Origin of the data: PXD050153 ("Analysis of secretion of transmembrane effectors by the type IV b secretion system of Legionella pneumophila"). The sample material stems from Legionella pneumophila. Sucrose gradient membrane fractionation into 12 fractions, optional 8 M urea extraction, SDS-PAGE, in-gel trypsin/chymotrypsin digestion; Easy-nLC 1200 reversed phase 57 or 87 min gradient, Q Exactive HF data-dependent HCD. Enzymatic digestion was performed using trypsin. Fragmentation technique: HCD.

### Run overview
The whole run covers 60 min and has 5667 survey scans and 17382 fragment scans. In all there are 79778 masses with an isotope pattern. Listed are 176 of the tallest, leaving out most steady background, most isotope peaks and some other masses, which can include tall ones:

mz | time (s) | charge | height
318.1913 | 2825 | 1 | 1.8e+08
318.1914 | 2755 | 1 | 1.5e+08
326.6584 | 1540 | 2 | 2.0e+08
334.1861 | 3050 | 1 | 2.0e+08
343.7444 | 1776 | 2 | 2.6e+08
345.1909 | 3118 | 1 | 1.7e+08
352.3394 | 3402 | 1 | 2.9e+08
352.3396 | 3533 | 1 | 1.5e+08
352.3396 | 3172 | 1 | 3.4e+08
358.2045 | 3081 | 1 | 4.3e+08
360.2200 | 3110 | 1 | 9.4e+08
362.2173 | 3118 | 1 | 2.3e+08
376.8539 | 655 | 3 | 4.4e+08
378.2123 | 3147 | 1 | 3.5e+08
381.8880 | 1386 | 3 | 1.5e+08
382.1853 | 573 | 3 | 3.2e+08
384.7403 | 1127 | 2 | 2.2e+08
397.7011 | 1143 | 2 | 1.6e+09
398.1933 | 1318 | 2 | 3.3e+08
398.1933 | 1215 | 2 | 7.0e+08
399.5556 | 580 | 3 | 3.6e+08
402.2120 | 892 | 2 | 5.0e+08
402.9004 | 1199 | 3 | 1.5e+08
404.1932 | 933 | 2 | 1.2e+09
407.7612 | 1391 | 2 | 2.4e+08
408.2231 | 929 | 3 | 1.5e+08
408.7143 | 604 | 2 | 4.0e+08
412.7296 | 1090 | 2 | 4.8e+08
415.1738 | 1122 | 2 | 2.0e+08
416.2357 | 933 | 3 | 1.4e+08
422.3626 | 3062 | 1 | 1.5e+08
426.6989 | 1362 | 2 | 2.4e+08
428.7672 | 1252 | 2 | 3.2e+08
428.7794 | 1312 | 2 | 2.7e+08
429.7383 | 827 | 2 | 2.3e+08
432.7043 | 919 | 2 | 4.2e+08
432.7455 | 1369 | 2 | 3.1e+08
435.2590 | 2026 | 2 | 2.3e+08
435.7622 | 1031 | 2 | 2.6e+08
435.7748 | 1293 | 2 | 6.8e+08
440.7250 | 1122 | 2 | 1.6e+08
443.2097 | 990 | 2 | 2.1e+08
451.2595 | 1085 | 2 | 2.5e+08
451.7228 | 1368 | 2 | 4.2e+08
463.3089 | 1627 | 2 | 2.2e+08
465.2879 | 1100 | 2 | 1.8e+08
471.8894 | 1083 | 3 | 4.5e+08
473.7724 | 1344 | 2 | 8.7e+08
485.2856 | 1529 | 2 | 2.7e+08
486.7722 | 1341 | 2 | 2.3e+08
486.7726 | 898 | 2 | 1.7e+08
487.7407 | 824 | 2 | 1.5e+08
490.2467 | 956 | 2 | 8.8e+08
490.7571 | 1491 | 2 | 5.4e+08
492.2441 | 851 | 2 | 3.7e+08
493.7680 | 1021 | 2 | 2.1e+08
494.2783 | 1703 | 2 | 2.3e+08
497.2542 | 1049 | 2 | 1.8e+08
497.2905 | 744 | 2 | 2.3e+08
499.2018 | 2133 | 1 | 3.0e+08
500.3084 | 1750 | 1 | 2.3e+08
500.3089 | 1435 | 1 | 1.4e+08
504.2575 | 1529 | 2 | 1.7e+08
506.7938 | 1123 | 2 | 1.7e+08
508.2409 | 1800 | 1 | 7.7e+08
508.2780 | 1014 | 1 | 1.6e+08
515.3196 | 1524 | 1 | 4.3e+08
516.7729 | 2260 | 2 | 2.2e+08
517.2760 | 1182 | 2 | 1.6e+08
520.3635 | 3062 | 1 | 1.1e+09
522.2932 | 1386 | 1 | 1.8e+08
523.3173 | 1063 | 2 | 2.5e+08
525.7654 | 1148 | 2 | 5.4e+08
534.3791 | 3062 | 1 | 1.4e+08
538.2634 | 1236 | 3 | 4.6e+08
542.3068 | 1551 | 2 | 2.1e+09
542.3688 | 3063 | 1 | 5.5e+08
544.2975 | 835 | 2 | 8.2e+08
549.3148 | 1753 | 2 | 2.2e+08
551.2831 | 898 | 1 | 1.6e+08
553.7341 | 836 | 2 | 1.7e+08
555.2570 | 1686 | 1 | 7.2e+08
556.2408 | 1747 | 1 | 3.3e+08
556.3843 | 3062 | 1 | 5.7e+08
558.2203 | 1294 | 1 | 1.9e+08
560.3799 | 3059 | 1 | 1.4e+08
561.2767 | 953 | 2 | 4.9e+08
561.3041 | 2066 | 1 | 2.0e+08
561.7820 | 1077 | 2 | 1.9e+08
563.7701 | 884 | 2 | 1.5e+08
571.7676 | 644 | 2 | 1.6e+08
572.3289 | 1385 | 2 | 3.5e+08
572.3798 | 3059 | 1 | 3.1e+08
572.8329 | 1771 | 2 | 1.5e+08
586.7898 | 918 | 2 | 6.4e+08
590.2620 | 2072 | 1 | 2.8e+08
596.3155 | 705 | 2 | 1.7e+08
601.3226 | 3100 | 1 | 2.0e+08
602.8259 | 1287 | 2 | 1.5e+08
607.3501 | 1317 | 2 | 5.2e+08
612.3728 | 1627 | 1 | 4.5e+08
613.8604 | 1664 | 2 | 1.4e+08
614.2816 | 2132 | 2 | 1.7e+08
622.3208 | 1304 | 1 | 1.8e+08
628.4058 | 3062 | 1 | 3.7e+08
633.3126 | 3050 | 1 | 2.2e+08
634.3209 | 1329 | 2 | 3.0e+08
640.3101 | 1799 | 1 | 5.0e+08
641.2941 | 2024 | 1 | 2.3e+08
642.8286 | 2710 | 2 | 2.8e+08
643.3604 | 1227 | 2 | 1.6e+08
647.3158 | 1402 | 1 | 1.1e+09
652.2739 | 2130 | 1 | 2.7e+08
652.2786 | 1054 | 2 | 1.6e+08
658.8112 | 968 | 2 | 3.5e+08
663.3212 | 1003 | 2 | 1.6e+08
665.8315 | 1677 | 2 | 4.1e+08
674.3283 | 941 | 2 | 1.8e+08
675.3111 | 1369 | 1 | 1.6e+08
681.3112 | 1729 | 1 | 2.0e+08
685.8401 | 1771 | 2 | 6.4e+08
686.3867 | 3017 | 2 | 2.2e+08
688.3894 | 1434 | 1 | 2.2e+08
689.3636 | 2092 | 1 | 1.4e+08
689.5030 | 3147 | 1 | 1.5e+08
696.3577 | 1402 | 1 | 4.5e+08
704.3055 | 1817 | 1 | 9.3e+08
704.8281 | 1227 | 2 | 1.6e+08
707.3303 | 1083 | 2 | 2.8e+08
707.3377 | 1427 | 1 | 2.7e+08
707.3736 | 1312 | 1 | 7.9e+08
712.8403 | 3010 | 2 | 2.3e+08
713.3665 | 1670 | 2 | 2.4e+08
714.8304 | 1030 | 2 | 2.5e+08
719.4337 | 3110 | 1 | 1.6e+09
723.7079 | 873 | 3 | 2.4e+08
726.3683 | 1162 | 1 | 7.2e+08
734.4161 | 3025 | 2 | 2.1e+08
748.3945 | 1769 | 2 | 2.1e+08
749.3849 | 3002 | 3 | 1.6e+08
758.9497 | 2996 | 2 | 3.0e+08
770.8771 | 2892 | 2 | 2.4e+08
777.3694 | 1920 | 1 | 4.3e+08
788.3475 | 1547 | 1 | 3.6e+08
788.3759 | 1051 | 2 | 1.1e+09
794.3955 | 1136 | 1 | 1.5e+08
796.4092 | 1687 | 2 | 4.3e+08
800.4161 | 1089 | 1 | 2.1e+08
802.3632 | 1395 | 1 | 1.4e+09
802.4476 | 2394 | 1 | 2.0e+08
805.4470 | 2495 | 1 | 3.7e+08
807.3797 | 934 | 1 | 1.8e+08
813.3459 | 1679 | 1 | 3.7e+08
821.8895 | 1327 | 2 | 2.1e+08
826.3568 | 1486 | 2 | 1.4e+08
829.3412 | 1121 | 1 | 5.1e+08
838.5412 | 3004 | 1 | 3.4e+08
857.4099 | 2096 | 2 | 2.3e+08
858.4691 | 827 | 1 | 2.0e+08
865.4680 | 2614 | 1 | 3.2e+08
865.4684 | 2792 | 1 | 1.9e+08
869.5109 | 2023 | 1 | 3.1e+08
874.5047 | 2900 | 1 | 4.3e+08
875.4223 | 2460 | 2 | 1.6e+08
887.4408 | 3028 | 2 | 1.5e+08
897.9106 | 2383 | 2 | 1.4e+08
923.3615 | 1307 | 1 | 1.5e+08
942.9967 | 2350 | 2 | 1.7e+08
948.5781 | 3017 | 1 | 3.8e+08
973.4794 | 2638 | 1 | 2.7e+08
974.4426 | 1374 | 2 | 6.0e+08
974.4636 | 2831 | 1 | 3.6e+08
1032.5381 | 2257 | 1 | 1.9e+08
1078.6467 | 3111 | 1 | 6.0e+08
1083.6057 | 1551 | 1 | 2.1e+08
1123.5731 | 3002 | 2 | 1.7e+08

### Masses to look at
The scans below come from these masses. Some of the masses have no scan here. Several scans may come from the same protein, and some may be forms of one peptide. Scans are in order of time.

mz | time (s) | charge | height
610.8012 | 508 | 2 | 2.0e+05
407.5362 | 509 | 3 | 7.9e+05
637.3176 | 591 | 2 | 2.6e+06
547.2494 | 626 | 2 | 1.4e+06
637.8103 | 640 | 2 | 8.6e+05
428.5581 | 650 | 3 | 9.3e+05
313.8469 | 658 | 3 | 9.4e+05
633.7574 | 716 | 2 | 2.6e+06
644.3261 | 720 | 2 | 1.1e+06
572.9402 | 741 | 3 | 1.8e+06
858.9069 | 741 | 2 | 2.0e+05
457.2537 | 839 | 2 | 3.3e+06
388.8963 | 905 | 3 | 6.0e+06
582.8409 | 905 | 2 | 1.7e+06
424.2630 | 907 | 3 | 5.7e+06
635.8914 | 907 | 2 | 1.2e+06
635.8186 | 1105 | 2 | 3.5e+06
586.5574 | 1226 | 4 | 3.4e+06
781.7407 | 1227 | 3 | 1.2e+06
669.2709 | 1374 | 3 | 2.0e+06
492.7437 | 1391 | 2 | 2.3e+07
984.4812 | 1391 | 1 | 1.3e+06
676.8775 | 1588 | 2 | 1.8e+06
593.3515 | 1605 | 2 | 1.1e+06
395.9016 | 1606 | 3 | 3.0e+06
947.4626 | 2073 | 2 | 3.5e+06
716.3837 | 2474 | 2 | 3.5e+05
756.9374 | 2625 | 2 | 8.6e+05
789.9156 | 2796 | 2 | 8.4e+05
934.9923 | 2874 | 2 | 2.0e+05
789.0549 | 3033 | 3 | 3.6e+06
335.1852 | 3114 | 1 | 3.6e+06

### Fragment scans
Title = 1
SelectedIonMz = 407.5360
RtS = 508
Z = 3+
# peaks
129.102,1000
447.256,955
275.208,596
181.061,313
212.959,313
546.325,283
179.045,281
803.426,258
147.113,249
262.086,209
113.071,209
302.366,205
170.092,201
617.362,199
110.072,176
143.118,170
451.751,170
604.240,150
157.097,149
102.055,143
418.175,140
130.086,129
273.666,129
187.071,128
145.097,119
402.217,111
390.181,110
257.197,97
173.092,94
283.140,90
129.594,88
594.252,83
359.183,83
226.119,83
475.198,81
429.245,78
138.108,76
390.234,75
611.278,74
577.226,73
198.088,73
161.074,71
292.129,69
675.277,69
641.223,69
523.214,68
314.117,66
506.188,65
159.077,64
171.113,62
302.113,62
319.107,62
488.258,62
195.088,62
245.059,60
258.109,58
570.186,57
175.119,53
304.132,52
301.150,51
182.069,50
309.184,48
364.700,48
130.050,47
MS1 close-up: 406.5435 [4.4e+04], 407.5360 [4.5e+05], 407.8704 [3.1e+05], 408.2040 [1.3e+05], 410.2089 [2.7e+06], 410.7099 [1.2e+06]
Possible peptides:
  NM[Oxidation]GVGEAVGDKK (near certain)
From: Large ribosomal subunit protein uL5 (rplE, Q5ZYN1)
Fragment assignments: 102.055: imm. E | 129.102: y1-H2O+ | 129.594: y2-NH3++ | 130.086: y1-NH3+ | 138.108: y2++ | 143.118: internal-AV-CO | 147.113: y1+ | 157.097: internal-GV | 159.077: internal-GE-CO | 171.113: internal-AV | 187.071: internal-GE | 198.088: b2-CH4SO+ | 245.059: b2-NH3+ | 257.197: y2-H2O+ | 258.109: internal-GEA | 262.086: b2+ | 273.666: y5++ | 275.208: y2+ | 301.150: internal-GDK | 304.132: internal-M[Oxidation]GV | 309.184: y6++ | 319.107: b3+ | 364.700: y7-H2O++ | 390.181: a4+ | 390.234: y3+ | 402.217: y8++ | 418.175: b4+ | 429.245: y4-H2O+ | 447.256: y4+ | 451.751: y9++ | 475.198: b5+ | 546.325: y5+ | 604.240: b6+ | 611.278: b7-CH4SO+ | 617.362: y6+ | 675.277: b7+ | 803.426: y8+

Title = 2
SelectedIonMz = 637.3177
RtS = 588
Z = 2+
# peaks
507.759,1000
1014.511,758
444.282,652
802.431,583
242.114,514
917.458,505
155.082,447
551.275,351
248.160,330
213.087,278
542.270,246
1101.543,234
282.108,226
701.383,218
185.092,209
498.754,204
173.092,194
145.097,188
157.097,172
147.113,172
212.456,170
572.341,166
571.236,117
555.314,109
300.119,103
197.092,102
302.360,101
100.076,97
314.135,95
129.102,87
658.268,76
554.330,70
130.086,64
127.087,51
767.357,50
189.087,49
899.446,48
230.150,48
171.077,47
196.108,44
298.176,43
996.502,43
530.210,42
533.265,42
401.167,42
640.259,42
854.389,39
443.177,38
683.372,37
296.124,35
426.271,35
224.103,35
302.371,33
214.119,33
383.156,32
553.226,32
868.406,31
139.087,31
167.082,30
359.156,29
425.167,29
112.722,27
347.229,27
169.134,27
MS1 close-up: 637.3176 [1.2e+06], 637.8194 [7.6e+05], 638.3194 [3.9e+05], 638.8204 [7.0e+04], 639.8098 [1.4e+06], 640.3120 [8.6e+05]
Possible peptides:
  ATSPDTEQPVTK (near certain)
From: Coiled-coil-containing protein (legC6, Q5ZV52)
Fragment assignments: 129.102: y1-H2O+ | 130.086: y1-NH3+ | 145.097: a2+ | 147.113: y1+ | 155.082: b2-H2O+ | 157.097: internal-SP-CO | 167.082: internal-SP-H2O | 171.077: internal-TS-H2O | 173.092: b2+ | 185.092: internal-SP | 189.087: internal-TS | 213.087: internal-PD | 230.150: y2-H2O+ | 242.114: b3-H2O+ | 248.160: y2+ | 282.108: internal-SPD-H2O | 296.124: internal-PDT-H2O | 298.176: internal-PVT | 300.119: internal-SPD | 314.135: internal-PDT | 347.229: y3+ | 359.156: internal-TEQ | 401.167: internal-TSPD | 426.271: y4-H2O+ | 443.177: internal-PDTE | 444.282: y4+ | 498.754: y9-H2O++ | 507.759: y9++ | 542.270: y10-H2O++ | 551.275: y10++ | 554.330: y5-H2O+ | 555.314: y5-NH3+ | 571.236: internal-PDTEQ | 572.341: y5+ | 683.372: y6-H2O+ | 701.383: y6+ | 802.431: y7+ | 899.446: y8-H2O+ | 917.458: y8+ | 996.502: y9-H2O+ | 1014.511: y9+ | 1101.543: y10+

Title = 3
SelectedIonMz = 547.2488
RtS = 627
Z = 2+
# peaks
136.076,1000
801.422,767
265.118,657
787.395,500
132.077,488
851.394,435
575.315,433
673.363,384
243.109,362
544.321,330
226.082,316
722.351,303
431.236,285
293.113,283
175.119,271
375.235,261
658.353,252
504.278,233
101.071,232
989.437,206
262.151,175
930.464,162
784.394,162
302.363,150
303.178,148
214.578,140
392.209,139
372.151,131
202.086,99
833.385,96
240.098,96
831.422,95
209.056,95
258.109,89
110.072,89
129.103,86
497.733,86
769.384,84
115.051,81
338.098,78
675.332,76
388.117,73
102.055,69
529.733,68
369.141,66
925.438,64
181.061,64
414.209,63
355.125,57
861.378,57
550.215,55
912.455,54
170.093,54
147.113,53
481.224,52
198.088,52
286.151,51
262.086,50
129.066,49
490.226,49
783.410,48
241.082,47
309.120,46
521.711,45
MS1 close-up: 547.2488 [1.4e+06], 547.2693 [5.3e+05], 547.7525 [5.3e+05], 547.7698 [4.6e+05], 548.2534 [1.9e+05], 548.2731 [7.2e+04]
Possible peptides:
  NQEM[Oxidation]AELSR (very likely)
From: Coiled-coil-containing protein (legC6, Q5ZV52)
Fragment assignments: 101.071: imm. Q | 102.055: imm. E | 175.119: y1+ | 226.082: b2-NH3+ | 243.109: b2+ | 262.151: y2+ | 355.125: b3-NH3+ | 372.151: b3+ | 375.235: y3+ | 481.224: y8-H2O++ | 490.226: y8++ | 504.278: y4+ | 575.315: y5+ | 658.353: y6-CH4SO+ | 722.351: y6+ | 787.395: y7-CH4SO+ | 833.385: y7-H2O+ | 851.394: y7+
Likely also present: YQQEIQQR, charge 2, m/z 546.78; its peaks: 303.178: y2+ | 431.236: y3+ | 544.321: y4+ | 673.363: y5+ | 801.422: y6+

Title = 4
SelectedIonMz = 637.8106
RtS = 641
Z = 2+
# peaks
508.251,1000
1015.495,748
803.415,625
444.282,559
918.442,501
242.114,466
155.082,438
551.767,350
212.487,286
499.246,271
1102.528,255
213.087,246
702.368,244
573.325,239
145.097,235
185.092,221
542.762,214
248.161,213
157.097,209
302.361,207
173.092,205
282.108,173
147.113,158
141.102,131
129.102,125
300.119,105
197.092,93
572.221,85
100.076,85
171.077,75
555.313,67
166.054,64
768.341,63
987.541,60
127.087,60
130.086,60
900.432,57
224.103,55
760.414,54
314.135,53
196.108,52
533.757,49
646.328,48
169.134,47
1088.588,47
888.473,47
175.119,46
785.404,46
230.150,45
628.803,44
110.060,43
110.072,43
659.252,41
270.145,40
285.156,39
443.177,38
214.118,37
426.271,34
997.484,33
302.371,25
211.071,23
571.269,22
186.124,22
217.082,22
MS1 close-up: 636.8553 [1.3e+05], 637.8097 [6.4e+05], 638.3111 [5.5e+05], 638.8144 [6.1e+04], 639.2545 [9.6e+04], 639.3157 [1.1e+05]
Compared with scan 2, the neutral mass is about 0.99 Da heavier. Shared peaks include that scan's b2+, y1+, y2+ and y4+. Shifted by that mass: scan 2's y5+ to 573.325, y6+ to 702.368, y7+ to 803.415, y8+ to 918.442, y9+ to 1015.495.
Possible peptides:
  ATSPDTEQ[Deamidated]PVTK (near certain)
From: Coiled-coil-containing protein (legC6, Q5ZV52)
Fragment assignments: 129.102: y1-H2O+ | 130.086: y1-NH3+ | 145.097: a2+ | 147.113: y1+ | 155.082: b2-H2O+ | 157.097: internal-SP-CO | 173.092: b2+ | 185.092: internal-SP | 213.087: internal-PD | 217.082: internal-DT | 230.150: y2-H2O+ | 242.114: b3-H2O+ | 248.161: y2+ | 282.108: internal-SPD-H2O | 300.119: internal-SPD | 314.135: internal-PDT | 426.271: y4-H2O+ | 443.177: internal-PDTE | 444.282: y4+ | 499.246: y9-H2O++ | 508.251: y9++ | 542.762: y10-H2O++ | 551.767: y10++ | 555.313: y5-H2O+ | 572.221: internal-PDTEQ[Deamidated] | 573.325: y5+ | 628.803: parent-H2O++ | 702.368: y6+ | 785.404: y7-H2O+ | 803.415: y7+ | 900.432: y8-H2O+ | 918.442: y8+ | 997.484: y9-H2O+ | 1015.495: y9+ | 1102.528: y10+

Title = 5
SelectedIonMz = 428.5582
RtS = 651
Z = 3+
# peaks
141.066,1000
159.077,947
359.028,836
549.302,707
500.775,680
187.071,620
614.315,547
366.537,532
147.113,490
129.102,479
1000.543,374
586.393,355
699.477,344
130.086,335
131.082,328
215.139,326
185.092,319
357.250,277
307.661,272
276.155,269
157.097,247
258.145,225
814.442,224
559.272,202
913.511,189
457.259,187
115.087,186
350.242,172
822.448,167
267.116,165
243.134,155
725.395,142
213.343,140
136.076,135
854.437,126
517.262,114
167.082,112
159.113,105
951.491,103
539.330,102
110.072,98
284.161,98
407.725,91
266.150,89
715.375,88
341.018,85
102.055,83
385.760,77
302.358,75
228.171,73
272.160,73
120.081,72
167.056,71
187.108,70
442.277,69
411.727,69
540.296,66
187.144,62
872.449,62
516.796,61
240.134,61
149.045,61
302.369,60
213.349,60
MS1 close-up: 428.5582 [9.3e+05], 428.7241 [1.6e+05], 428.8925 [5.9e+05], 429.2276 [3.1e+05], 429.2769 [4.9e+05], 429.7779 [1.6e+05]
Possible peptides:
  ADPSVVRPGEEK (near certain)
From: DNA repair protein RecN (C3928_14975, A0A2S6EU76)
Fragment assignments: 102.055: imm. E | 129.102: y1-H2O+ | 130.086: y1-NH3+ | 147.113: y1+ | 157.097: internal-PS-CO | 159.077: a2+ | 159.113: internal-SV-CO | 167.082: internal-PS-H2O | 185.092: internal-PS | 187.071: b2+ | 187.108: internal-SV | 258.145: y2-H2O+ | 266.150: internal-PSV-H2O | 276.155: y2+ | 284.161: internal-PSV | 366.537: y10+++ | 407.725: y7++ | 411.727: b8++ | 442.277: internal-SVVR | 457.259: y8++ | 500.775: y9++ | 539.330: internal-PSVVR | 540.296: y10-H2O++ | 549.302: y10++ | 559.272: y5+ | 715.375: y6+ | 725.395: b7+ | 814.442: y7+ | 822.448: b8+ | 913.511: y8+ | 1000.543: y9+

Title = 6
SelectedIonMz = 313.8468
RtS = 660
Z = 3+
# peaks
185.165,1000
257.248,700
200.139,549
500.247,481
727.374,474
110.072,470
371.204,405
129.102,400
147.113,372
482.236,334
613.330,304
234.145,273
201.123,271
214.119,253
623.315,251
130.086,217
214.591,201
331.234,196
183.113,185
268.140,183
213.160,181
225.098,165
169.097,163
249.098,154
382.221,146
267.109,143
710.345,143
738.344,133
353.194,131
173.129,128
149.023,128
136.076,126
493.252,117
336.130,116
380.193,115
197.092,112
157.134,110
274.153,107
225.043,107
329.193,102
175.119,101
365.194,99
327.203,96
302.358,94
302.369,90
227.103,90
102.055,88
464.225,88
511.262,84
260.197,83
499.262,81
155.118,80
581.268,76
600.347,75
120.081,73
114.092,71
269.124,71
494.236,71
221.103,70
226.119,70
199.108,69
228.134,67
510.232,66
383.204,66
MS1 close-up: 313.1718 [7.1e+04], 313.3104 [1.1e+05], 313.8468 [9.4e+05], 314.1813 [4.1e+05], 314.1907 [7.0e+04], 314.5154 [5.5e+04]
Possible peptides:
  LVNIHESK (very likely)
  LVNIEHSK (long shot)
These differ by one swap of neighbours.
From: Coiled-coil-containing protein (legC6, Q5ZV52)
Fragment assignments under the best match: 102.055: imm. E | 110.072: imm. H | 129.102: y1-H2O+ | 130.086: y1-NH3+ | 147.113: y1+ | 185.165: a2+ | 213.160: b2+ | 234.145: y2+ | 327.203: b3+ | 365.194: internal-NIH | 380.193: internal-IHE | 482.236: y4-H2O+ | 494.236: internal-NIHE | 500.247: y4+ | 613.330: y5+ | 710.345: y6-NH3+ | 727.374: y6+

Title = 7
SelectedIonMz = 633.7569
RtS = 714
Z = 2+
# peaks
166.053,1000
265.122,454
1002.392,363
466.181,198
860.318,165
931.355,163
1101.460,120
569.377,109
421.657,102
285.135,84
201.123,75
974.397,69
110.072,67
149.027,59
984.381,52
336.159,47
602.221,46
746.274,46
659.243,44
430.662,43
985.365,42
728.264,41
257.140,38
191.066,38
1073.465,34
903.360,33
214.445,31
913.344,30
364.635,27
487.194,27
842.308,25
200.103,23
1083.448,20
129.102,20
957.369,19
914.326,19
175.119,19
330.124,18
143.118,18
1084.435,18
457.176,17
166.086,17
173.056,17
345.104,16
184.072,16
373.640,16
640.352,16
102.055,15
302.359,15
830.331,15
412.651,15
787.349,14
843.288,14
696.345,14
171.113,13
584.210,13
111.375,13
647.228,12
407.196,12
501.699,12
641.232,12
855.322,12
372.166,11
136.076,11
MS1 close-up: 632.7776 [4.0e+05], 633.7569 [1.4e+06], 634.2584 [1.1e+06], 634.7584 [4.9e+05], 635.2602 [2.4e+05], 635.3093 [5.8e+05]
Possible peptides:
  HFSDDGSNAAVM[Oxidation] (near certain)
From: TolC family protein (JBJ86_09870, A0AAN5PK96)
Fragment assignments: 102.055: y1-CH4SO+ | 110.072: imm. H | 143.118: internal-AV-CO | 166.053: y1+ | 171.113: internal-AV | 173.056: internal-DG | 201.123: y2-CH4SO+ | 257.140: a2+ | 265.122: y2+ | 285.135: b2+ | 330.124: b6++ | 336.159: y3+ | 364.635: b7-H2O++ | 372.166: b3+ | 373.640: b7++ | 407.196: y4+ | 421.657: b8-H2O++ | 430.662: b8++ | 457.176: b9-H2O++ | 466.181: b9++ | 487.194: b4+ | 501.699: b10++ | 584.210: b5-H2O+ | 602.221: b5+ | 641.232: b6-H2O+ | 659.243: b6+ | 728.264: b7-H2O+ | 746.274: b7+ | 842.308: b8-H2O+ | 843.288: b8-NH3+ | 860.318: b8+ | 903.360: a9+ | 913.344: b9-H2O+ | 914.326: b9-NH3+ | 931.355: b9+ | 974.397: a10+ | 984.381: b10-H2O+ | 985.365: b10-NH3+ | 1002.392: b10+ | 1073.465: a11+ | 1083.448: b11-H2O+ | 1084.435: b11-NH3+ | 1101.460: b11+

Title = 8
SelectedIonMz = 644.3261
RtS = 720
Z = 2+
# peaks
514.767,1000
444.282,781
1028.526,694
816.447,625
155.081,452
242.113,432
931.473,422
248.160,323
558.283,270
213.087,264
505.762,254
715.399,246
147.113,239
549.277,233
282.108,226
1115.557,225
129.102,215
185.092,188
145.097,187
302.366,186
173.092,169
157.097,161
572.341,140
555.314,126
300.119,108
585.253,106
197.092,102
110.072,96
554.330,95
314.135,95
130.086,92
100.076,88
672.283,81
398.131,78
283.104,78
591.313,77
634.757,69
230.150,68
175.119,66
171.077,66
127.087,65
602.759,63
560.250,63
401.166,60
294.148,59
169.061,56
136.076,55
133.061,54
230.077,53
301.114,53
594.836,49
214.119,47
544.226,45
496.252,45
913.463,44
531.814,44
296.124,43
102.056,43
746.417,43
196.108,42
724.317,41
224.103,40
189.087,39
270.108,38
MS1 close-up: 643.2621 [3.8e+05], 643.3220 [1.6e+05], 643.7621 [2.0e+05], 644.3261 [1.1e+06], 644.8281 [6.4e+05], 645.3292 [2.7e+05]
Against scan 2, the neutral mass is about 14.02 Da heavier. Shared peaks include that scan's b2+, y1+, y2+, y4+ and y5+. Moved by the same mass, divided by the ion's charge: that scan's y6+ to 715.399, y7+ to 816.447, y8+ to 931.473, y9+ to 1028.526, y9++ to 514.767.
Possible peptides:
  ATSPDTE[Methyl]QPVTK (very likely)
From: Coiled-coil-containing protein (legC6, Q5ZV52)
Fragment assignments: 129.102: y1-H2O+ | 130.086: y1-NH3+ | 145.097: a2+ | 147.113: y1+ | 155.081: b2-H2O+ | 157.097: internal-SP-CO | 171.077: internal-TS-H2O | 173.092: b2+ | 185.092: internal-SP | 189.087: internal-TS | 213.087: internal-PD | 230.150: y2-H2O+ | 242.113: b3-H2O+ | 248.160: y2+ | 282.108: internal-SPD-H2O | 296.124: internal-PDT-H2O | 300.119: internal-SPD | 314.135: internal-PDT | 401.166: internal-TSPD | 444.282: y4+ | 505.762: y9-H2O++ | 514.767: y9++ | 549.277: y10-H2O++ | 554.330: y5-H2O+ | 555.314: y5-NH3+ | 558.283: y10++ | 572.341: y5+ | 585.253: internal-PDTE[Methyl]Q | 715.399: y6+ | 816.447: y7+ | 913.463: y8-H2O+ | 931.473: y8+ | 1028.526: y9+ | 1115.557: y10+

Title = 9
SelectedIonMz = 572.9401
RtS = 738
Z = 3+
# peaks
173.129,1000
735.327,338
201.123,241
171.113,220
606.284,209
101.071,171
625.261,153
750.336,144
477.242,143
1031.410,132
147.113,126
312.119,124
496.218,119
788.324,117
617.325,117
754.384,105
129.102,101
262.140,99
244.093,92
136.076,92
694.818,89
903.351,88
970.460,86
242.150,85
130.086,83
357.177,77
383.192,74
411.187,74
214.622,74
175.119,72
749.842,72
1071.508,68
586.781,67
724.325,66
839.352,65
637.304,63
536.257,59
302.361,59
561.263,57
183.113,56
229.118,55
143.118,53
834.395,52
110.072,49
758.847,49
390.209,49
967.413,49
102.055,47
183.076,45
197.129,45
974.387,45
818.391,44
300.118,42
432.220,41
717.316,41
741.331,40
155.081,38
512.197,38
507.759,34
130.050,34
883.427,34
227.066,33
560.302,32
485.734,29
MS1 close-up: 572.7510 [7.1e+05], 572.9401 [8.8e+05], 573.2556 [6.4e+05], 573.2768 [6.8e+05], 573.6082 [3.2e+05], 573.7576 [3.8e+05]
Possible peptides:
  SLQDTTTSEHGANLDK (near certain)
From: Coiled-coil-containing protein (legC6, Q5ZV52)
Fragment assignments: 101.071: imm. Q | 102.055: imm. E | 110.072: imm. H | 129.102: y1-H2O+ | 130.086: y1-NH3+ | 147.113: y1+ | 173.129: a2+ | 183.113: b2-H2O+ | 201.123: b2+ | 229.118: internal-LD | 242.150: internal-LQ | 244.093: internal-QD | 262.140: y2+ | 357.177: internal-LQD | 485.734: y9++ | 536.257: y10++ | 560.302: y5+ | 586.781: y11++ | 617.325: y6+ | 637.304: y12++ | 694.818: y13++ | 749.842: y14-H2O++ | 750.336: y14-NH3++ | 754.384: y7+ | 758.847: y14++ | 883.427: y8+ | 970.460: y9+ | 1071.508: y10+

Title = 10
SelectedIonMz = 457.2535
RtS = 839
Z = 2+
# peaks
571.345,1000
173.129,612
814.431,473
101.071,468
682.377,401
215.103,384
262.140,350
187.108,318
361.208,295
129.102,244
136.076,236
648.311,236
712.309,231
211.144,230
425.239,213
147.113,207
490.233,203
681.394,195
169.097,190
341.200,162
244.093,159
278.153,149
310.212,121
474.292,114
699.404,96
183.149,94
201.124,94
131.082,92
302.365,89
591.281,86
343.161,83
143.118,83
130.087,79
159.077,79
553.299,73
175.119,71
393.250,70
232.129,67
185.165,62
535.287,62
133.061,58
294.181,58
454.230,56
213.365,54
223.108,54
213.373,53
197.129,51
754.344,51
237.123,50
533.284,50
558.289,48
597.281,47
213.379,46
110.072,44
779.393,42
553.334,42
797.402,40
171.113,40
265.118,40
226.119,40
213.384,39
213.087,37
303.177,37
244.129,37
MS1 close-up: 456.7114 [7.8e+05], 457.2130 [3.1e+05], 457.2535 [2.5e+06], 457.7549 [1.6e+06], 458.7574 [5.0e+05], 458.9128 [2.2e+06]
Possible peptides:
  VDQPLVDK (near certain)
From: TolC family protein (JBJ86_09870, A0AAN5PK96)
Fragment assignments: 101.071: imm. Q | 129.102: y1-H2O+ | 130.087: y1-NH3+ | 147.113: y1+ | 183.149: internal-PL-CO | 187.108: a2+ | 211.144: internal-PL | 215.103: b2+ | 226.119: internal-QP | 244.093: internal-DQ | 244.129: y2-H2O+ | 262.140: y2+ | 310.212: internal-PLV | 341.200: y6-H2O++ | 343.161: b3+ | 361.208: y3+ | 425.239: internal-PLVD | 454.230: internal-DQPL | 474.292: y4+ | 535.287: b5-H2O+ | 553.299: b5+ | 553.334: y5-H2O+ | 571.345: y5+ | 681.394: y6-H2O+ | 682.377: y6-NH3+ | 699.404: y6+ | 797.402: y7-NH3+ | 814.431: y7+

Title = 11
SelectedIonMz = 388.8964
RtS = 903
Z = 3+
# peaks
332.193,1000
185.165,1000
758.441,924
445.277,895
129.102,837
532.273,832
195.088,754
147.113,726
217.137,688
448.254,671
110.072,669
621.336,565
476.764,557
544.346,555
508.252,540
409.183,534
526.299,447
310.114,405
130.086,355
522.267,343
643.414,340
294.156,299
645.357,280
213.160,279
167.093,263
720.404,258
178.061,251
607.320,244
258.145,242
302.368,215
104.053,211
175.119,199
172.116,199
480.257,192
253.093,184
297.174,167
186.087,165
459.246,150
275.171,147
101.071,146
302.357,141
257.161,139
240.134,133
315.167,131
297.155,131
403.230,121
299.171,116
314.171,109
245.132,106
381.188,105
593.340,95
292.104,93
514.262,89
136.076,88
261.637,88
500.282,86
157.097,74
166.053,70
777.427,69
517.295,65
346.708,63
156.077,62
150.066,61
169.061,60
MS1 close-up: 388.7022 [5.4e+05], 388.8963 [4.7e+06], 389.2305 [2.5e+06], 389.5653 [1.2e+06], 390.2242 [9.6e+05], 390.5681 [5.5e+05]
Possible peptides:
  IVGHDVVIGQK (near certain)
From: Coiled-coil-containing protein (legC6, Q5ZV52)
Fragment assignments: 101.071: imm. Q | 110.072: imm. H | 129.102: y1-H2O+ | 130.086: y1-NH3+ | 147.113: y1+ | 157.097: internal-VG | 167.093: internal-GH-CO | 185.165: a2+ | 186.087: internal-GQ | 195.088: internal-GH | 213.160: b2+ | 253.093: internal-HD | 257.161: y2-H2O+ | 258.145: y2-NH3+ | 261.637: b5++ | 275.171: y2+ | 294.156: internal-VGH | 299.171: y8+++ | 310.114: internal-GHD | 314.171: internal-DVV | 315.167: y3-NH3+ | 332.193: y3+ | 409.183: internal-VGHD | 445.277: y4+ | 448.254: y8++ | 476.764: y9++ | 517.295: y10-H2O++ | 522.267: b5+ | 526.299: y10++ | 544.346: y5+ | 593.340: a6+ | 621.336: b6+ | 643.414: y6+ | 720.404: b7+ | 758.441: y7+

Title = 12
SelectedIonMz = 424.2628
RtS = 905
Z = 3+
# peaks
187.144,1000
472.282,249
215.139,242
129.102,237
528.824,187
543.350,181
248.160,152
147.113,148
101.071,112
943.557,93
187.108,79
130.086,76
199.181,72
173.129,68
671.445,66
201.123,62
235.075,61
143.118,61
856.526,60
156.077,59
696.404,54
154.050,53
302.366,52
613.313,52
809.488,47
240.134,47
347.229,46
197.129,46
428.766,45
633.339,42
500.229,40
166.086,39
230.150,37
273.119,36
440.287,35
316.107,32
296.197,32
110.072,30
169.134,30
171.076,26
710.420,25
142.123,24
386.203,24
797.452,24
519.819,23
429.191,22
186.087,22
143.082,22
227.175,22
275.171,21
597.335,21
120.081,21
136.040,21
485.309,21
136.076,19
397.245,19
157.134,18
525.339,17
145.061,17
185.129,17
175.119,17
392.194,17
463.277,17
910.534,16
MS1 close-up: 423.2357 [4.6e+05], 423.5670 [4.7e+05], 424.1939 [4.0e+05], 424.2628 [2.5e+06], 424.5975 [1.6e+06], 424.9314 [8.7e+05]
Possible peptides:
  TLISGQKPVVTK (near certain)
From: Large ribosomal subunit protein uL5 (rplE, Q5ZYN1)
Fragment assignments: 101.071: imm. Q | 129.102: y1-H2O+ | 130.086: y1-NH3+ | 145.061: internal-SG | 147.113: y1+ | 173.129: internal-IS-CO | 186.087: internal-GQ | 187.144: a2+ | 197.129: b2-H2O+ | 199.181: internal-LI-CO | 201.123: internal-IS | 215.139: b2+ | 227.175: internal-LI | 230.150: y2-H2O+ | 248.160: y2+ | 273.119: internal-SGQ | 296.197: internal-PVV | 347.229: y3+ | 386.203: internal-ISGQ | 397.245: b4-H2O+ | 428.766: y8++ | 463.277: y9-H2O++ | 519.819: y10-H2O++ | 525.339: y5-H2O+ | 528.824: y10++ | 543.350: y5+ | 671.445: y6+ | 710.420: b7-H2O+ | 856.526: y8+ | 943.557: y9+

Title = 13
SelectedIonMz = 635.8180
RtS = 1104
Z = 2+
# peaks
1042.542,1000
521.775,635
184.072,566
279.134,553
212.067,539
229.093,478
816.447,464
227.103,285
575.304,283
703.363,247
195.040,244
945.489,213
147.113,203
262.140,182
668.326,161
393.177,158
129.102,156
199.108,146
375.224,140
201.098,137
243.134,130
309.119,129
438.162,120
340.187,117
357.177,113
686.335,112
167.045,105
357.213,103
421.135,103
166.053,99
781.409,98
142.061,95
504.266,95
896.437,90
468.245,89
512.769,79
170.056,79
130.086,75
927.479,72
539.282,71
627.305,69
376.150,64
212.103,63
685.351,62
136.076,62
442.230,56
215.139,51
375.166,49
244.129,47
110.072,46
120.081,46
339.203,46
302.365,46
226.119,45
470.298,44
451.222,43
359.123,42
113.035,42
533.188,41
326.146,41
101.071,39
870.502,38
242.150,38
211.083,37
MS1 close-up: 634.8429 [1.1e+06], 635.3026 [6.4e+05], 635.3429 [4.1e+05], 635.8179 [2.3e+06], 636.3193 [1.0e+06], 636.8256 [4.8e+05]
Possible peptides:
  NNPELQAEIDK (near certain)
From: TolC family protein (JBJ86_09870, A0AAN5PK96)
Fragment assignments: 101.071: imm. Q | 129.102: y1-H2O+ | 130.086: y1-NH3+ | 147.113: y1+ | 199.108: internal-PE-CO | 201.098: a2+ | 211.083: b2-H2O+ | 212.067: b2-NH3+ | 212.103: internal-NP | 215.139: internal-EL-CO | 227.103: internal-PE | 229.093: b2+ | 242.150: internal-LQ | 243.134: internal-EL | 244.129: y2-H2O+ | 262.140: y2+ | 309.119: b3-NH3+ | 326.146: b3+ | 340.187: internal-PEL | 357.213: y3-H2O+ | 375.224: y3+ | 438.162: b4-NH3+ | 442.230: internal-ELQA | 468.245: internal-PELQ | 504.266: y4+ | 512.769: y9-H2O++ | 521.775: y9++ | 539.282: internal-PELQA | 575.304: y5+ | 627.305: parent-NH3++ | 668.326: internal-PELQAE | 685.351: y6-H2O+ | 686.335: y6-NH3+ | 703.363: y6+ | 816.447: y7+ | 927.479: y8-H2O+ | 945.489: y8+ | 1042.542: y9+

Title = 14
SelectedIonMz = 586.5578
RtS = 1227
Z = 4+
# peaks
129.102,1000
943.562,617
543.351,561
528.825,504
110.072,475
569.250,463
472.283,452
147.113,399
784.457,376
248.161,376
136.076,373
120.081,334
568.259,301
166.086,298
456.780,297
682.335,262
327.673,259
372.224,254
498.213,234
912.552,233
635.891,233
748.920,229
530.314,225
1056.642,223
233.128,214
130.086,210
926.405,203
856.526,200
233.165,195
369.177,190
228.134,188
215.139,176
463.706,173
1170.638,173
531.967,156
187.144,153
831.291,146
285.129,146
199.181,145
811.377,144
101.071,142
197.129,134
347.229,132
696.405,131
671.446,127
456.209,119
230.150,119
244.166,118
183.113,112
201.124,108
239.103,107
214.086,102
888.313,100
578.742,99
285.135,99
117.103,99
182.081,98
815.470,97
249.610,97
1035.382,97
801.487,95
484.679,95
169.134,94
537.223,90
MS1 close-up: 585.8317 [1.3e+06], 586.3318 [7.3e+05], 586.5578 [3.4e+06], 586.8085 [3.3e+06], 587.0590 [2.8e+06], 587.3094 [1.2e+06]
Relative to scan 12, this peptide measures about 1072.44 Da heavier. Shared peaks include that scan's y1+, y2+, y3+, y5+, y6+, y8+, y9+ and y10++.
Possible peptides:
  VM[Oxidation]NHAIEDM[Oxidation]TLISGQKPVVTK (near certain)
From: Large ribosomal subunit protein uL5 (rplE, Q5ZYN1)
Fragment assignments: 101.071: imm. Q | 110.072: imm. H | 129.102: y1-H2O+ | 130.086: y1-NH3+ | 147.113: y1+ | 169.134: internal-PV-CO | 183.113: b2-CH4SO+ | 197.129: internal-PV | 201.124: internal-IS | 215.139: y4-NH3++ | 230.150: y2-H2O+ | 248.161: y2+ | 249.610: b4++ | 285.129: b5++ | 347.229: y3+ | 463.706: b8++ | 472.283: y9++ | 498.213: b4+ | 528.825: y10++ | 537.223: b9++ | 543.351: y5+ | 569.250: b5+ | 578.742: b10-H2O++ | 635.891: y12++ | 671.446: y6+ | 682.335: b6+ | 811.377: b7+ | 856.526: y8+ | 926.405: b8+ | 943.562: y9+ | 1056.642: y10+

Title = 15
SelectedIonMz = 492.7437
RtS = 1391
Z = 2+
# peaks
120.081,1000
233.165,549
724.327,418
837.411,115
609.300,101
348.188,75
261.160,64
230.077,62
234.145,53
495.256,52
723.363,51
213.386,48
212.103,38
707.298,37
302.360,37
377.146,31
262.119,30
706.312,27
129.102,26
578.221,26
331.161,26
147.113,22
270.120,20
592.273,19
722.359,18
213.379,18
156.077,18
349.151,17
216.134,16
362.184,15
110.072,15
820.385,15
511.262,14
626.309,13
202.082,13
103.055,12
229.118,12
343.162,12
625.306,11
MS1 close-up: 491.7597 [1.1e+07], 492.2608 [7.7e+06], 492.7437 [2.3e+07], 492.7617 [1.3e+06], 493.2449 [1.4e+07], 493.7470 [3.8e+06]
Possible peptides:
  FLDNFNSK (near certain)
From: Major outer membrane protein (omp28, Q48827)
Fragment assignments: 120.081: imm. F | 129.102: y1-H2O+ | 147.113: y1+ | 202.082: internal-NS | 216.134: y2-H2O+ | 229.118: internal-LD | 230.077: internal-DN | 233.165: a2+ | 234.145: y2+ | 261.160: b2+ | 262.119: internal-NF | 331.161: y3-NH3+ | 343.162: internal-LDN | 348.188: y3+ | 349.151: internal-FNS | 377.146: internal-DNF | 495.256: y4+ | 592.273: y5-NH3+ | 609.300: y5+ | 706.312: y6-H2O+ | 707.298: y6-NH3+ | 724.327: y6+ | 820.385: y7-NH3+ | 837.411: y7+

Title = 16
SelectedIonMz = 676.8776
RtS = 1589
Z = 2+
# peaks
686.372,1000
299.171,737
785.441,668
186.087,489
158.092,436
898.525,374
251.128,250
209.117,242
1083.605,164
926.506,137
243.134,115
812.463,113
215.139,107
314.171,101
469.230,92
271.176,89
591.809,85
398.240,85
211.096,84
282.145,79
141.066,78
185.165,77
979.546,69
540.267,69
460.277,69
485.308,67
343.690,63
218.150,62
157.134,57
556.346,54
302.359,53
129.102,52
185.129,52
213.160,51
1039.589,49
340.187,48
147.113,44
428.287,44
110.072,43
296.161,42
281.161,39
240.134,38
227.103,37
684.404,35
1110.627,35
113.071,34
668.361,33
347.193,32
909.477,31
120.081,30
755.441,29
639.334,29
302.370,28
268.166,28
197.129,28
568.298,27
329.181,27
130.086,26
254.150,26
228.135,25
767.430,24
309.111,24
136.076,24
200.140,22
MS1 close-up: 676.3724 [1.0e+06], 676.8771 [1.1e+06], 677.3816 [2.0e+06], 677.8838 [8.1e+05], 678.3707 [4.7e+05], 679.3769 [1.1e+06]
Possible peptides:
  ELALNGAQAGPLAK (very likely)
From: Coiled-coil-containing protein (legC6, Q5ZV52)
Fragment assignments: 129.102: y1-H2O+ | 130.086: y1-NH3+ | 147.113: y1+ | 200.140: y2-H2O+ | 215.139: a2+ | 218.150: y2+ | 243.134: b2+ | 296.161: b3-H2O+ | 314.171: b3+ | 428.287: y4+ | 485.308: y5+ | 556.346: y6+ | 668.361: parent-NH3++ | 684.404: y7+ | 755.441: y8+ | 812.463: y9+ | 909.477: y10-NH3+ | 926.506: y10+ | 1039.589: y11+ | 1110.627: y12+

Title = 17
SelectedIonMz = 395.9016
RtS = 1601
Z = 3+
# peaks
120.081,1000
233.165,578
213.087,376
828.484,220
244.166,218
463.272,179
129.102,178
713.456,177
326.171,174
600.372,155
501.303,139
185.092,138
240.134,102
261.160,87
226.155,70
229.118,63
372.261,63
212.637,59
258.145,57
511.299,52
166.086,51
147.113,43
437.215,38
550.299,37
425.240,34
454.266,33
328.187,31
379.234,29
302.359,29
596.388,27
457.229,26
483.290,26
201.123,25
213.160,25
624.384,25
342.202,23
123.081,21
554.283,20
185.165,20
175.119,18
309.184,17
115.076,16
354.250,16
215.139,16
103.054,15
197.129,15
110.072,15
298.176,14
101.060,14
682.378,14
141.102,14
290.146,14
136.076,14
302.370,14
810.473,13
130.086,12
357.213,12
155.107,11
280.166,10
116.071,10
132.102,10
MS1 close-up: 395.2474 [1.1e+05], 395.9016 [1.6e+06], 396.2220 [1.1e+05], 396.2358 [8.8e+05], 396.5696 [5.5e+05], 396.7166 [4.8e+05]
Possible peptides:
  FLPDLVEKPK (near certain)
From: Coiled-coil-containing protein (legC6, Q5ZV52)
Fragment assignments: 120.081: imm. F | 129.102: y1-H2O+ | 130.086: y1-NH3+ | 147.113: y1+ | 185.092: internal-PD-CO | 185.165: internal-LV-CO | 201.123: internal-DL-CO | 213.087: internal-PD | 213.160: internal-LV | 226.155: y2-H2O+ | 229.118: internal-DL | 233.165: a2+ | 240.134: internal-EK-H2O | 244.166: y2+ | 258.145: internal-EK | 261.160: b2+ | 309.184: y8+++ | 326.171: internal-LPD | 328.187: internal-DLV | 342.202: internal-LVE | 354.250: y3-H2O+ | 357.213: internal-VEK | 372.261: y3+ | 425.240: internal-PDLV | 454.266: y8-H2O++ | 457.229: internal-DLVE | 463.272: y8++ | 483.290: y4-H2O+ | 501.303: y4+ | 554.283: internal-PDLVE | 600.372: y5+ | 682.378: internal-PDLVEK | 713.456: y6+ | 810.473: y7-H2O+ | 828.484: y7+

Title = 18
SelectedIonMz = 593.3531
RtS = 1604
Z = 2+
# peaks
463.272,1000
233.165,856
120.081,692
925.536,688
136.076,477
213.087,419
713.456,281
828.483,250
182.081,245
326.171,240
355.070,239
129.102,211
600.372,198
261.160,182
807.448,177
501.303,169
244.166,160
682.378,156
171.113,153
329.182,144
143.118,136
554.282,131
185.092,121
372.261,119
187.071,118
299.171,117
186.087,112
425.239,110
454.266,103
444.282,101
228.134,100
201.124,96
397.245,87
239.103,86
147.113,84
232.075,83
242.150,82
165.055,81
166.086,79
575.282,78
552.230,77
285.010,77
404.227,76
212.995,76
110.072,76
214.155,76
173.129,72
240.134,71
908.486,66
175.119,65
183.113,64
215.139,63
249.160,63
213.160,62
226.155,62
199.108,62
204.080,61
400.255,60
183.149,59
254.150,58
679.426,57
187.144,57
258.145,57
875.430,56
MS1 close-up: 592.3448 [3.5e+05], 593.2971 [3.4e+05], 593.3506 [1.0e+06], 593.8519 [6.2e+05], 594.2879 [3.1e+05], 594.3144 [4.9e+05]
Same neutral mass as scan 17, at another charge and at about the same time. The peaks in common include that scan's y1+, y2+, y3+, y4+, y5+, y6+, y7+ and y8++.
Possible peptides:
  FLPDLVEKPK (very likely)
From: Coiled-coil-containing protein (legC6, Q5ZV52)
Fragment assignments: 120.081: imm. F | 129.102: y1-H2O+ | 147.113: y1+ | 185.092: internal-PD-CO | 213.087: internal-PD | 213.160: internal-LV | 226.155: y2-H2O+ | 233.165: a2+ | 240.134: internal-EK-H2O | 244.166: y2+ | 258.145: internal-EK | 261.160: b2+ | 326.171: internal-LPD | 372.261: y3+ | 425.239: internal-PDLV | 454.266: y8-H2O++ | 463.272: y8++ | 501.303: y4+ | 554.282: internal-PDLVE | 600.372: y5+ | 682.378: internal-PDLVEK | 713.456: y6+ | 828.483: y7+ | 925.536: y8+

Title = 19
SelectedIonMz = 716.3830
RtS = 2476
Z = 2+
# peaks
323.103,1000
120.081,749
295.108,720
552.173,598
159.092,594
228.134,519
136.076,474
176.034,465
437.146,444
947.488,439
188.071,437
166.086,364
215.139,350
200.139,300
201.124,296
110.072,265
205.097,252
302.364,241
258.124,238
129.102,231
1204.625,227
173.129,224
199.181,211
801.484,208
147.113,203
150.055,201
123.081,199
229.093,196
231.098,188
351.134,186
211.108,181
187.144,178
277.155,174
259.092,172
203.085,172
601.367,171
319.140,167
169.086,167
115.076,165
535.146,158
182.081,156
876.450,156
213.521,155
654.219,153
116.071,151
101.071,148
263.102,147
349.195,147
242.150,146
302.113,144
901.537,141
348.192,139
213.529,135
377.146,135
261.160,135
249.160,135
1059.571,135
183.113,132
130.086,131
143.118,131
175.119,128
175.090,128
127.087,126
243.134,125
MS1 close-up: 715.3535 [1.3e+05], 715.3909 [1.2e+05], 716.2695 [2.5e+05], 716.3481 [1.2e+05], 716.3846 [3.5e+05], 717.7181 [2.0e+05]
Possible peptides:
  INSGIANMEELLK (likely)
From: Coiled-coil-containing protein (legC6, Q5ZV52), if the peptide is right
Fragment assignments: 129.102: y1-H2O+ | 130.086: y1-NH3+ | 147.113: y1+ | 200.139: a2+ | 211.108: b2-NH3+ | 228.134: b2+ | 876.450: y7+ | 947.488: y8+ | 1204.625: y11+

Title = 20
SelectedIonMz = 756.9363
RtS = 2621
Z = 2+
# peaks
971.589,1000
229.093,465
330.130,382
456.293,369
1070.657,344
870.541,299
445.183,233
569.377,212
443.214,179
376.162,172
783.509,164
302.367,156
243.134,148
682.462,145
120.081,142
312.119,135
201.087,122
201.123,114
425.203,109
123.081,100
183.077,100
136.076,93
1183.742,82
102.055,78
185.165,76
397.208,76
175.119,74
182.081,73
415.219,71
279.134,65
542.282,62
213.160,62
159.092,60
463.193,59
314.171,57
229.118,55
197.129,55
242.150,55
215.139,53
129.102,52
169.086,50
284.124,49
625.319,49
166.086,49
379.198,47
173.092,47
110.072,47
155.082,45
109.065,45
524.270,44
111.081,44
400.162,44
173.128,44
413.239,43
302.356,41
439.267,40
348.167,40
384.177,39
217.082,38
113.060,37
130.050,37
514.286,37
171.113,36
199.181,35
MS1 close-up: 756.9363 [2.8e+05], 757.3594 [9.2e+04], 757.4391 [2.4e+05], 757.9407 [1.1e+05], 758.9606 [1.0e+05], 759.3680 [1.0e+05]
Possible peptides:
  EAELVTSTLLPLAR (near certain)
From: TolC family protein (JBJ86_09870, A0AAN5PK96)
Fragment assignments: 102.055: a1+ | 173.092: a2+ | 173.128: internal-VT-CO | 175.119: y1+ | 183.077: b2-H2O+ | 185.165: internal-LV-CO | 197.129: internal-TL-H2O | 201.087: b2+ | 201.123: internal-VT | 213.160: internal-LV | 215.139: internal-TL | 243.134: internal-EL | 312.119: b3-H2O+ | 314.171: internal-AEL | 330.130: b3+ | 413.239: internal-AELV | 415.219: a4+ | 425.203: b4-H2O+ | 439.267: y4-NH3+ | 443.214: b4+ | 456.293: y4+ | 514.286: a5+ | 524.270: b5-H2O+ | 542.282: b5+ | 569.377: y5+ | 625.319: b6-H2O+ | 682.462: y6+ | 783.509: y7+ | 870.541: y8+ | 971.589: y9+ | 1070.657: y10+ | 1183.742: y11+

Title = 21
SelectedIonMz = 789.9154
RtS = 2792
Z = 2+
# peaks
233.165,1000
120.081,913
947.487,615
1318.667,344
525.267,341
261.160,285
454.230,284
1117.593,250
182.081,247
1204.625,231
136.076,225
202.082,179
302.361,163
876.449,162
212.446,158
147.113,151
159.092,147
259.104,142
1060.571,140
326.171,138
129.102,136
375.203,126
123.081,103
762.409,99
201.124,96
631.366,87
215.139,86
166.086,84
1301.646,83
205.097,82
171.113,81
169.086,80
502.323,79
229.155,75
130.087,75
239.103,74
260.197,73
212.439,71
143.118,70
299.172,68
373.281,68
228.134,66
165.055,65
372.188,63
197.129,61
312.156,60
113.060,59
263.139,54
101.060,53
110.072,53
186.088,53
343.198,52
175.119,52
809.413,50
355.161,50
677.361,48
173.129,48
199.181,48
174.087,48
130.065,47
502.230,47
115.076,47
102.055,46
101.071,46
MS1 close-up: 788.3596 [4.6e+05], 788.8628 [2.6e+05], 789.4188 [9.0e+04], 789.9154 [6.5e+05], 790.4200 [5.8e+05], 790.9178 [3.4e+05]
Possible peptides:
  FINSGIANMEELLK (near certain)
From: Coiled-coil-containing protein (legC6, Q5ZV52)
Fragment assignments: 102.055: imm. E | 120.081: imm. F | 129.102: y1-H2O+ | 130.087: y1-NH3+ | 143.118: internal-GI-CO | 147.113: y1+ | 171.113: internal-GI | 174.087: internal-NS-CO | 186.088: internal-AN | 202.082: internal-NS | 228.134: internal-IN | 233.165: a2+ | 259.104: internal-NSG | 260.197: y2+ | 261.160: b2+ | 299.172: internal-IAN | 372.188: internal-INSG | 373.281: y3+ | 375.203: b3+ | 502.230: b5-NH3+ | 502.323: y4+ | 631.366: y5+ | 762.409: y6+ | 876.449: y7+ | 947.487: y8+ | 1060.571: y9+ | 1117.593: y10+ | 1204.625: y11+ | 1301.646: y12-NH3+ | 1318.667: y12+

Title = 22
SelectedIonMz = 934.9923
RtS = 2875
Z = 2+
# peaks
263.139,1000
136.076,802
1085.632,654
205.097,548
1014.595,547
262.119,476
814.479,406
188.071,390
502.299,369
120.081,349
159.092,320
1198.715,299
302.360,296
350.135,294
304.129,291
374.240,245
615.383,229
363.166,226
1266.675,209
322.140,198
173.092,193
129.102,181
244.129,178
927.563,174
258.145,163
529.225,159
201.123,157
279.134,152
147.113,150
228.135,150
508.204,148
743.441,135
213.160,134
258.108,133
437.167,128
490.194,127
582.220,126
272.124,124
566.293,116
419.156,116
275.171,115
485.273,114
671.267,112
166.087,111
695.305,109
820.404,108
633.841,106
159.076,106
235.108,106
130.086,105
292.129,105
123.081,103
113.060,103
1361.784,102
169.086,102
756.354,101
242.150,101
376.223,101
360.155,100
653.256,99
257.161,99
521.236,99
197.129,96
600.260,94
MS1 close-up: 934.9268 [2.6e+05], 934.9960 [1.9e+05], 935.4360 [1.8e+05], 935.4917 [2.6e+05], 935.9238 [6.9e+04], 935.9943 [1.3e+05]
Possible peptides:
  ASYADYLASLAQIQVQK (very likely)
From: TolC family protein (JBJ86_09870, A0AAN5PK96)
Fragment assignments: 129.102: y1-H2O+ | 130.086: y1-NH3+ | 136.076: imm. Y | 147.113: y1+ | 159.076: b2+ | 201.123: internal-SL | 228.135: internal-QV | 235.108: internal-YA | 242.150: internal-QI | 257.161: y2-H2O+ | 258.145: y2-NH3+ | 275.171: y2+ | 304.129: b3-H2O+ | 322.140: b3+ | 350.135: internal-YAD | 374.240: y3+ | 437.167: internal-SYAD | 485.273: y4-NH3+ | 490.194: b5-H2O+ | 502.299: y4+ | 508.204: b5+ | 615.383: y5+ | 653.256: b6-H2O+ | 671.267: b6+ | 743.441: y6+ | 814.479: y7+ | 927.563: y8+ | 1014.595: y9+ | 1085.632: y10+ | 1198.715: y11+ | 1361.784: y12+

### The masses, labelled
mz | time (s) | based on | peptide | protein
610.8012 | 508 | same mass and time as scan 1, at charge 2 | NM[Oxidation]GVGEAVGDKK | rplE
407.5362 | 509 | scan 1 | NM[Oxidation]GVGEAVGDKK | rplE
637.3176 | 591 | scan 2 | ATSPDTEQPVTK | legC6
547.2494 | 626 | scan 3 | NQEM[Oxidation]AELSR | legC6
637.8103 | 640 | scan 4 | ATSPDTEQ[Deamidated]PVTK | legC6
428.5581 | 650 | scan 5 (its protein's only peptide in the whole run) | ADPSVVRPGEEK | DNA repair protein RecN (A0A2S6EU76) (rests on one peptide)
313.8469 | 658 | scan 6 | LVNIHESK | legC6
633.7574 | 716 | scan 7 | HFSDDGSNAAVM[Oxidation] | TolC family protein (A0AAN5PK96)
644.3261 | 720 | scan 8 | ATSPDTE[Methyl]QPVTK | legC6
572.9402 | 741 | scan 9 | SLQDTTTSEHGANLDK | legC6
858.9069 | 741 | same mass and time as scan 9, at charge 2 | SLQDTTTSEHGANLDK | legC6
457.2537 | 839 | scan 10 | VDQPLVDK | TolC family protein (A0AAN5PK96)
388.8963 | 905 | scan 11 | IVGHDVVIGQK | legC6
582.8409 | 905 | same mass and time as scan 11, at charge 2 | IVGHDVVIGQK | legC6
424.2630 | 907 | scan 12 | TLISGQKPVVTK | rplE
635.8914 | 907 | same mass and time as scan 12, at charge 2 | TLISGQKPVVTK | rplE
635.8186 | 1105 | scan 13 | NNPELQAEIDK | TolC family protein (A0AAN5PK96)
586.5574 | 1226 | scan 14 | VM[Oxidation]NHAIEDM[Oxidation]TLISGQKPVVTK | rplE
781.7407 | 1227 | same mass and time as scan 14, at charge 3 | VM[Oxidation]NHAIEDM[Oxidation]TLISGQKPVVTK | rplE
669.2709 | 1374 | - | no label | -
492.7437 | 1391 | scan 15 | FLDNFNSK | omp28
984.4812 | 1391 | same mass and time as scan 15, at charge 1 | FLDNFNSK | omp28
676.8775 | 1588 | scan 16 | ELALNGAQAGPLAK | legC6
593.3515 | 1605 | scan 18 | FLPDLVEKPK | legC6
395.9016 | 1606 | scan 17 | FLPDLVEKPK | legC6
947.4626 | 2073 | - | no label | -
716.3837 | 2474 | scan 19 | INSGIANMEELLK (uncertain) | legC6, if the peptide is right
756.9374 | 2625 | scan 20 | EAELVTSTLLPLAR | TolC family protein (A0AAN5PK96)
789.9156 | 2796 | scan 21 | FINSGIANMEELLK | legC6
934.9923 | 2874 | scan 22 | ASYADYLASLAQIQVQK | TolC family protein (A0AAN5PK96)
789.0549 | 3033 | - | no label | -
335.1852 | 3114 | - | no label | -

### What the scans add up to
- Scans 1, 12 and 14: 3 peptides of Large ribosomal subunit protein uL5 (rplE, Q5ZYN1). These scans cover residues 40-72 of its 186 residues.
- Scans 2, 3, 4, 6, 8, 9, 11, 16, 17, 18 and 21: 8 peptides of Coiled-coil-containing protein (legC6, Q5ZV52). These scans cover residues 134-147, 172-188, 243-258, 279-292, 409-419 and 498-519 of its 672 residues. Scan 19 may belong here too.
- Scans 7, 10, 13, 20 and 22: 5 peptides of TolC family protein (JBJ86_09870, A0AAN5PK96). These scans cover residues 37-47, 107-123, 213-220, 275-286 and 340-353 of its 414 residues.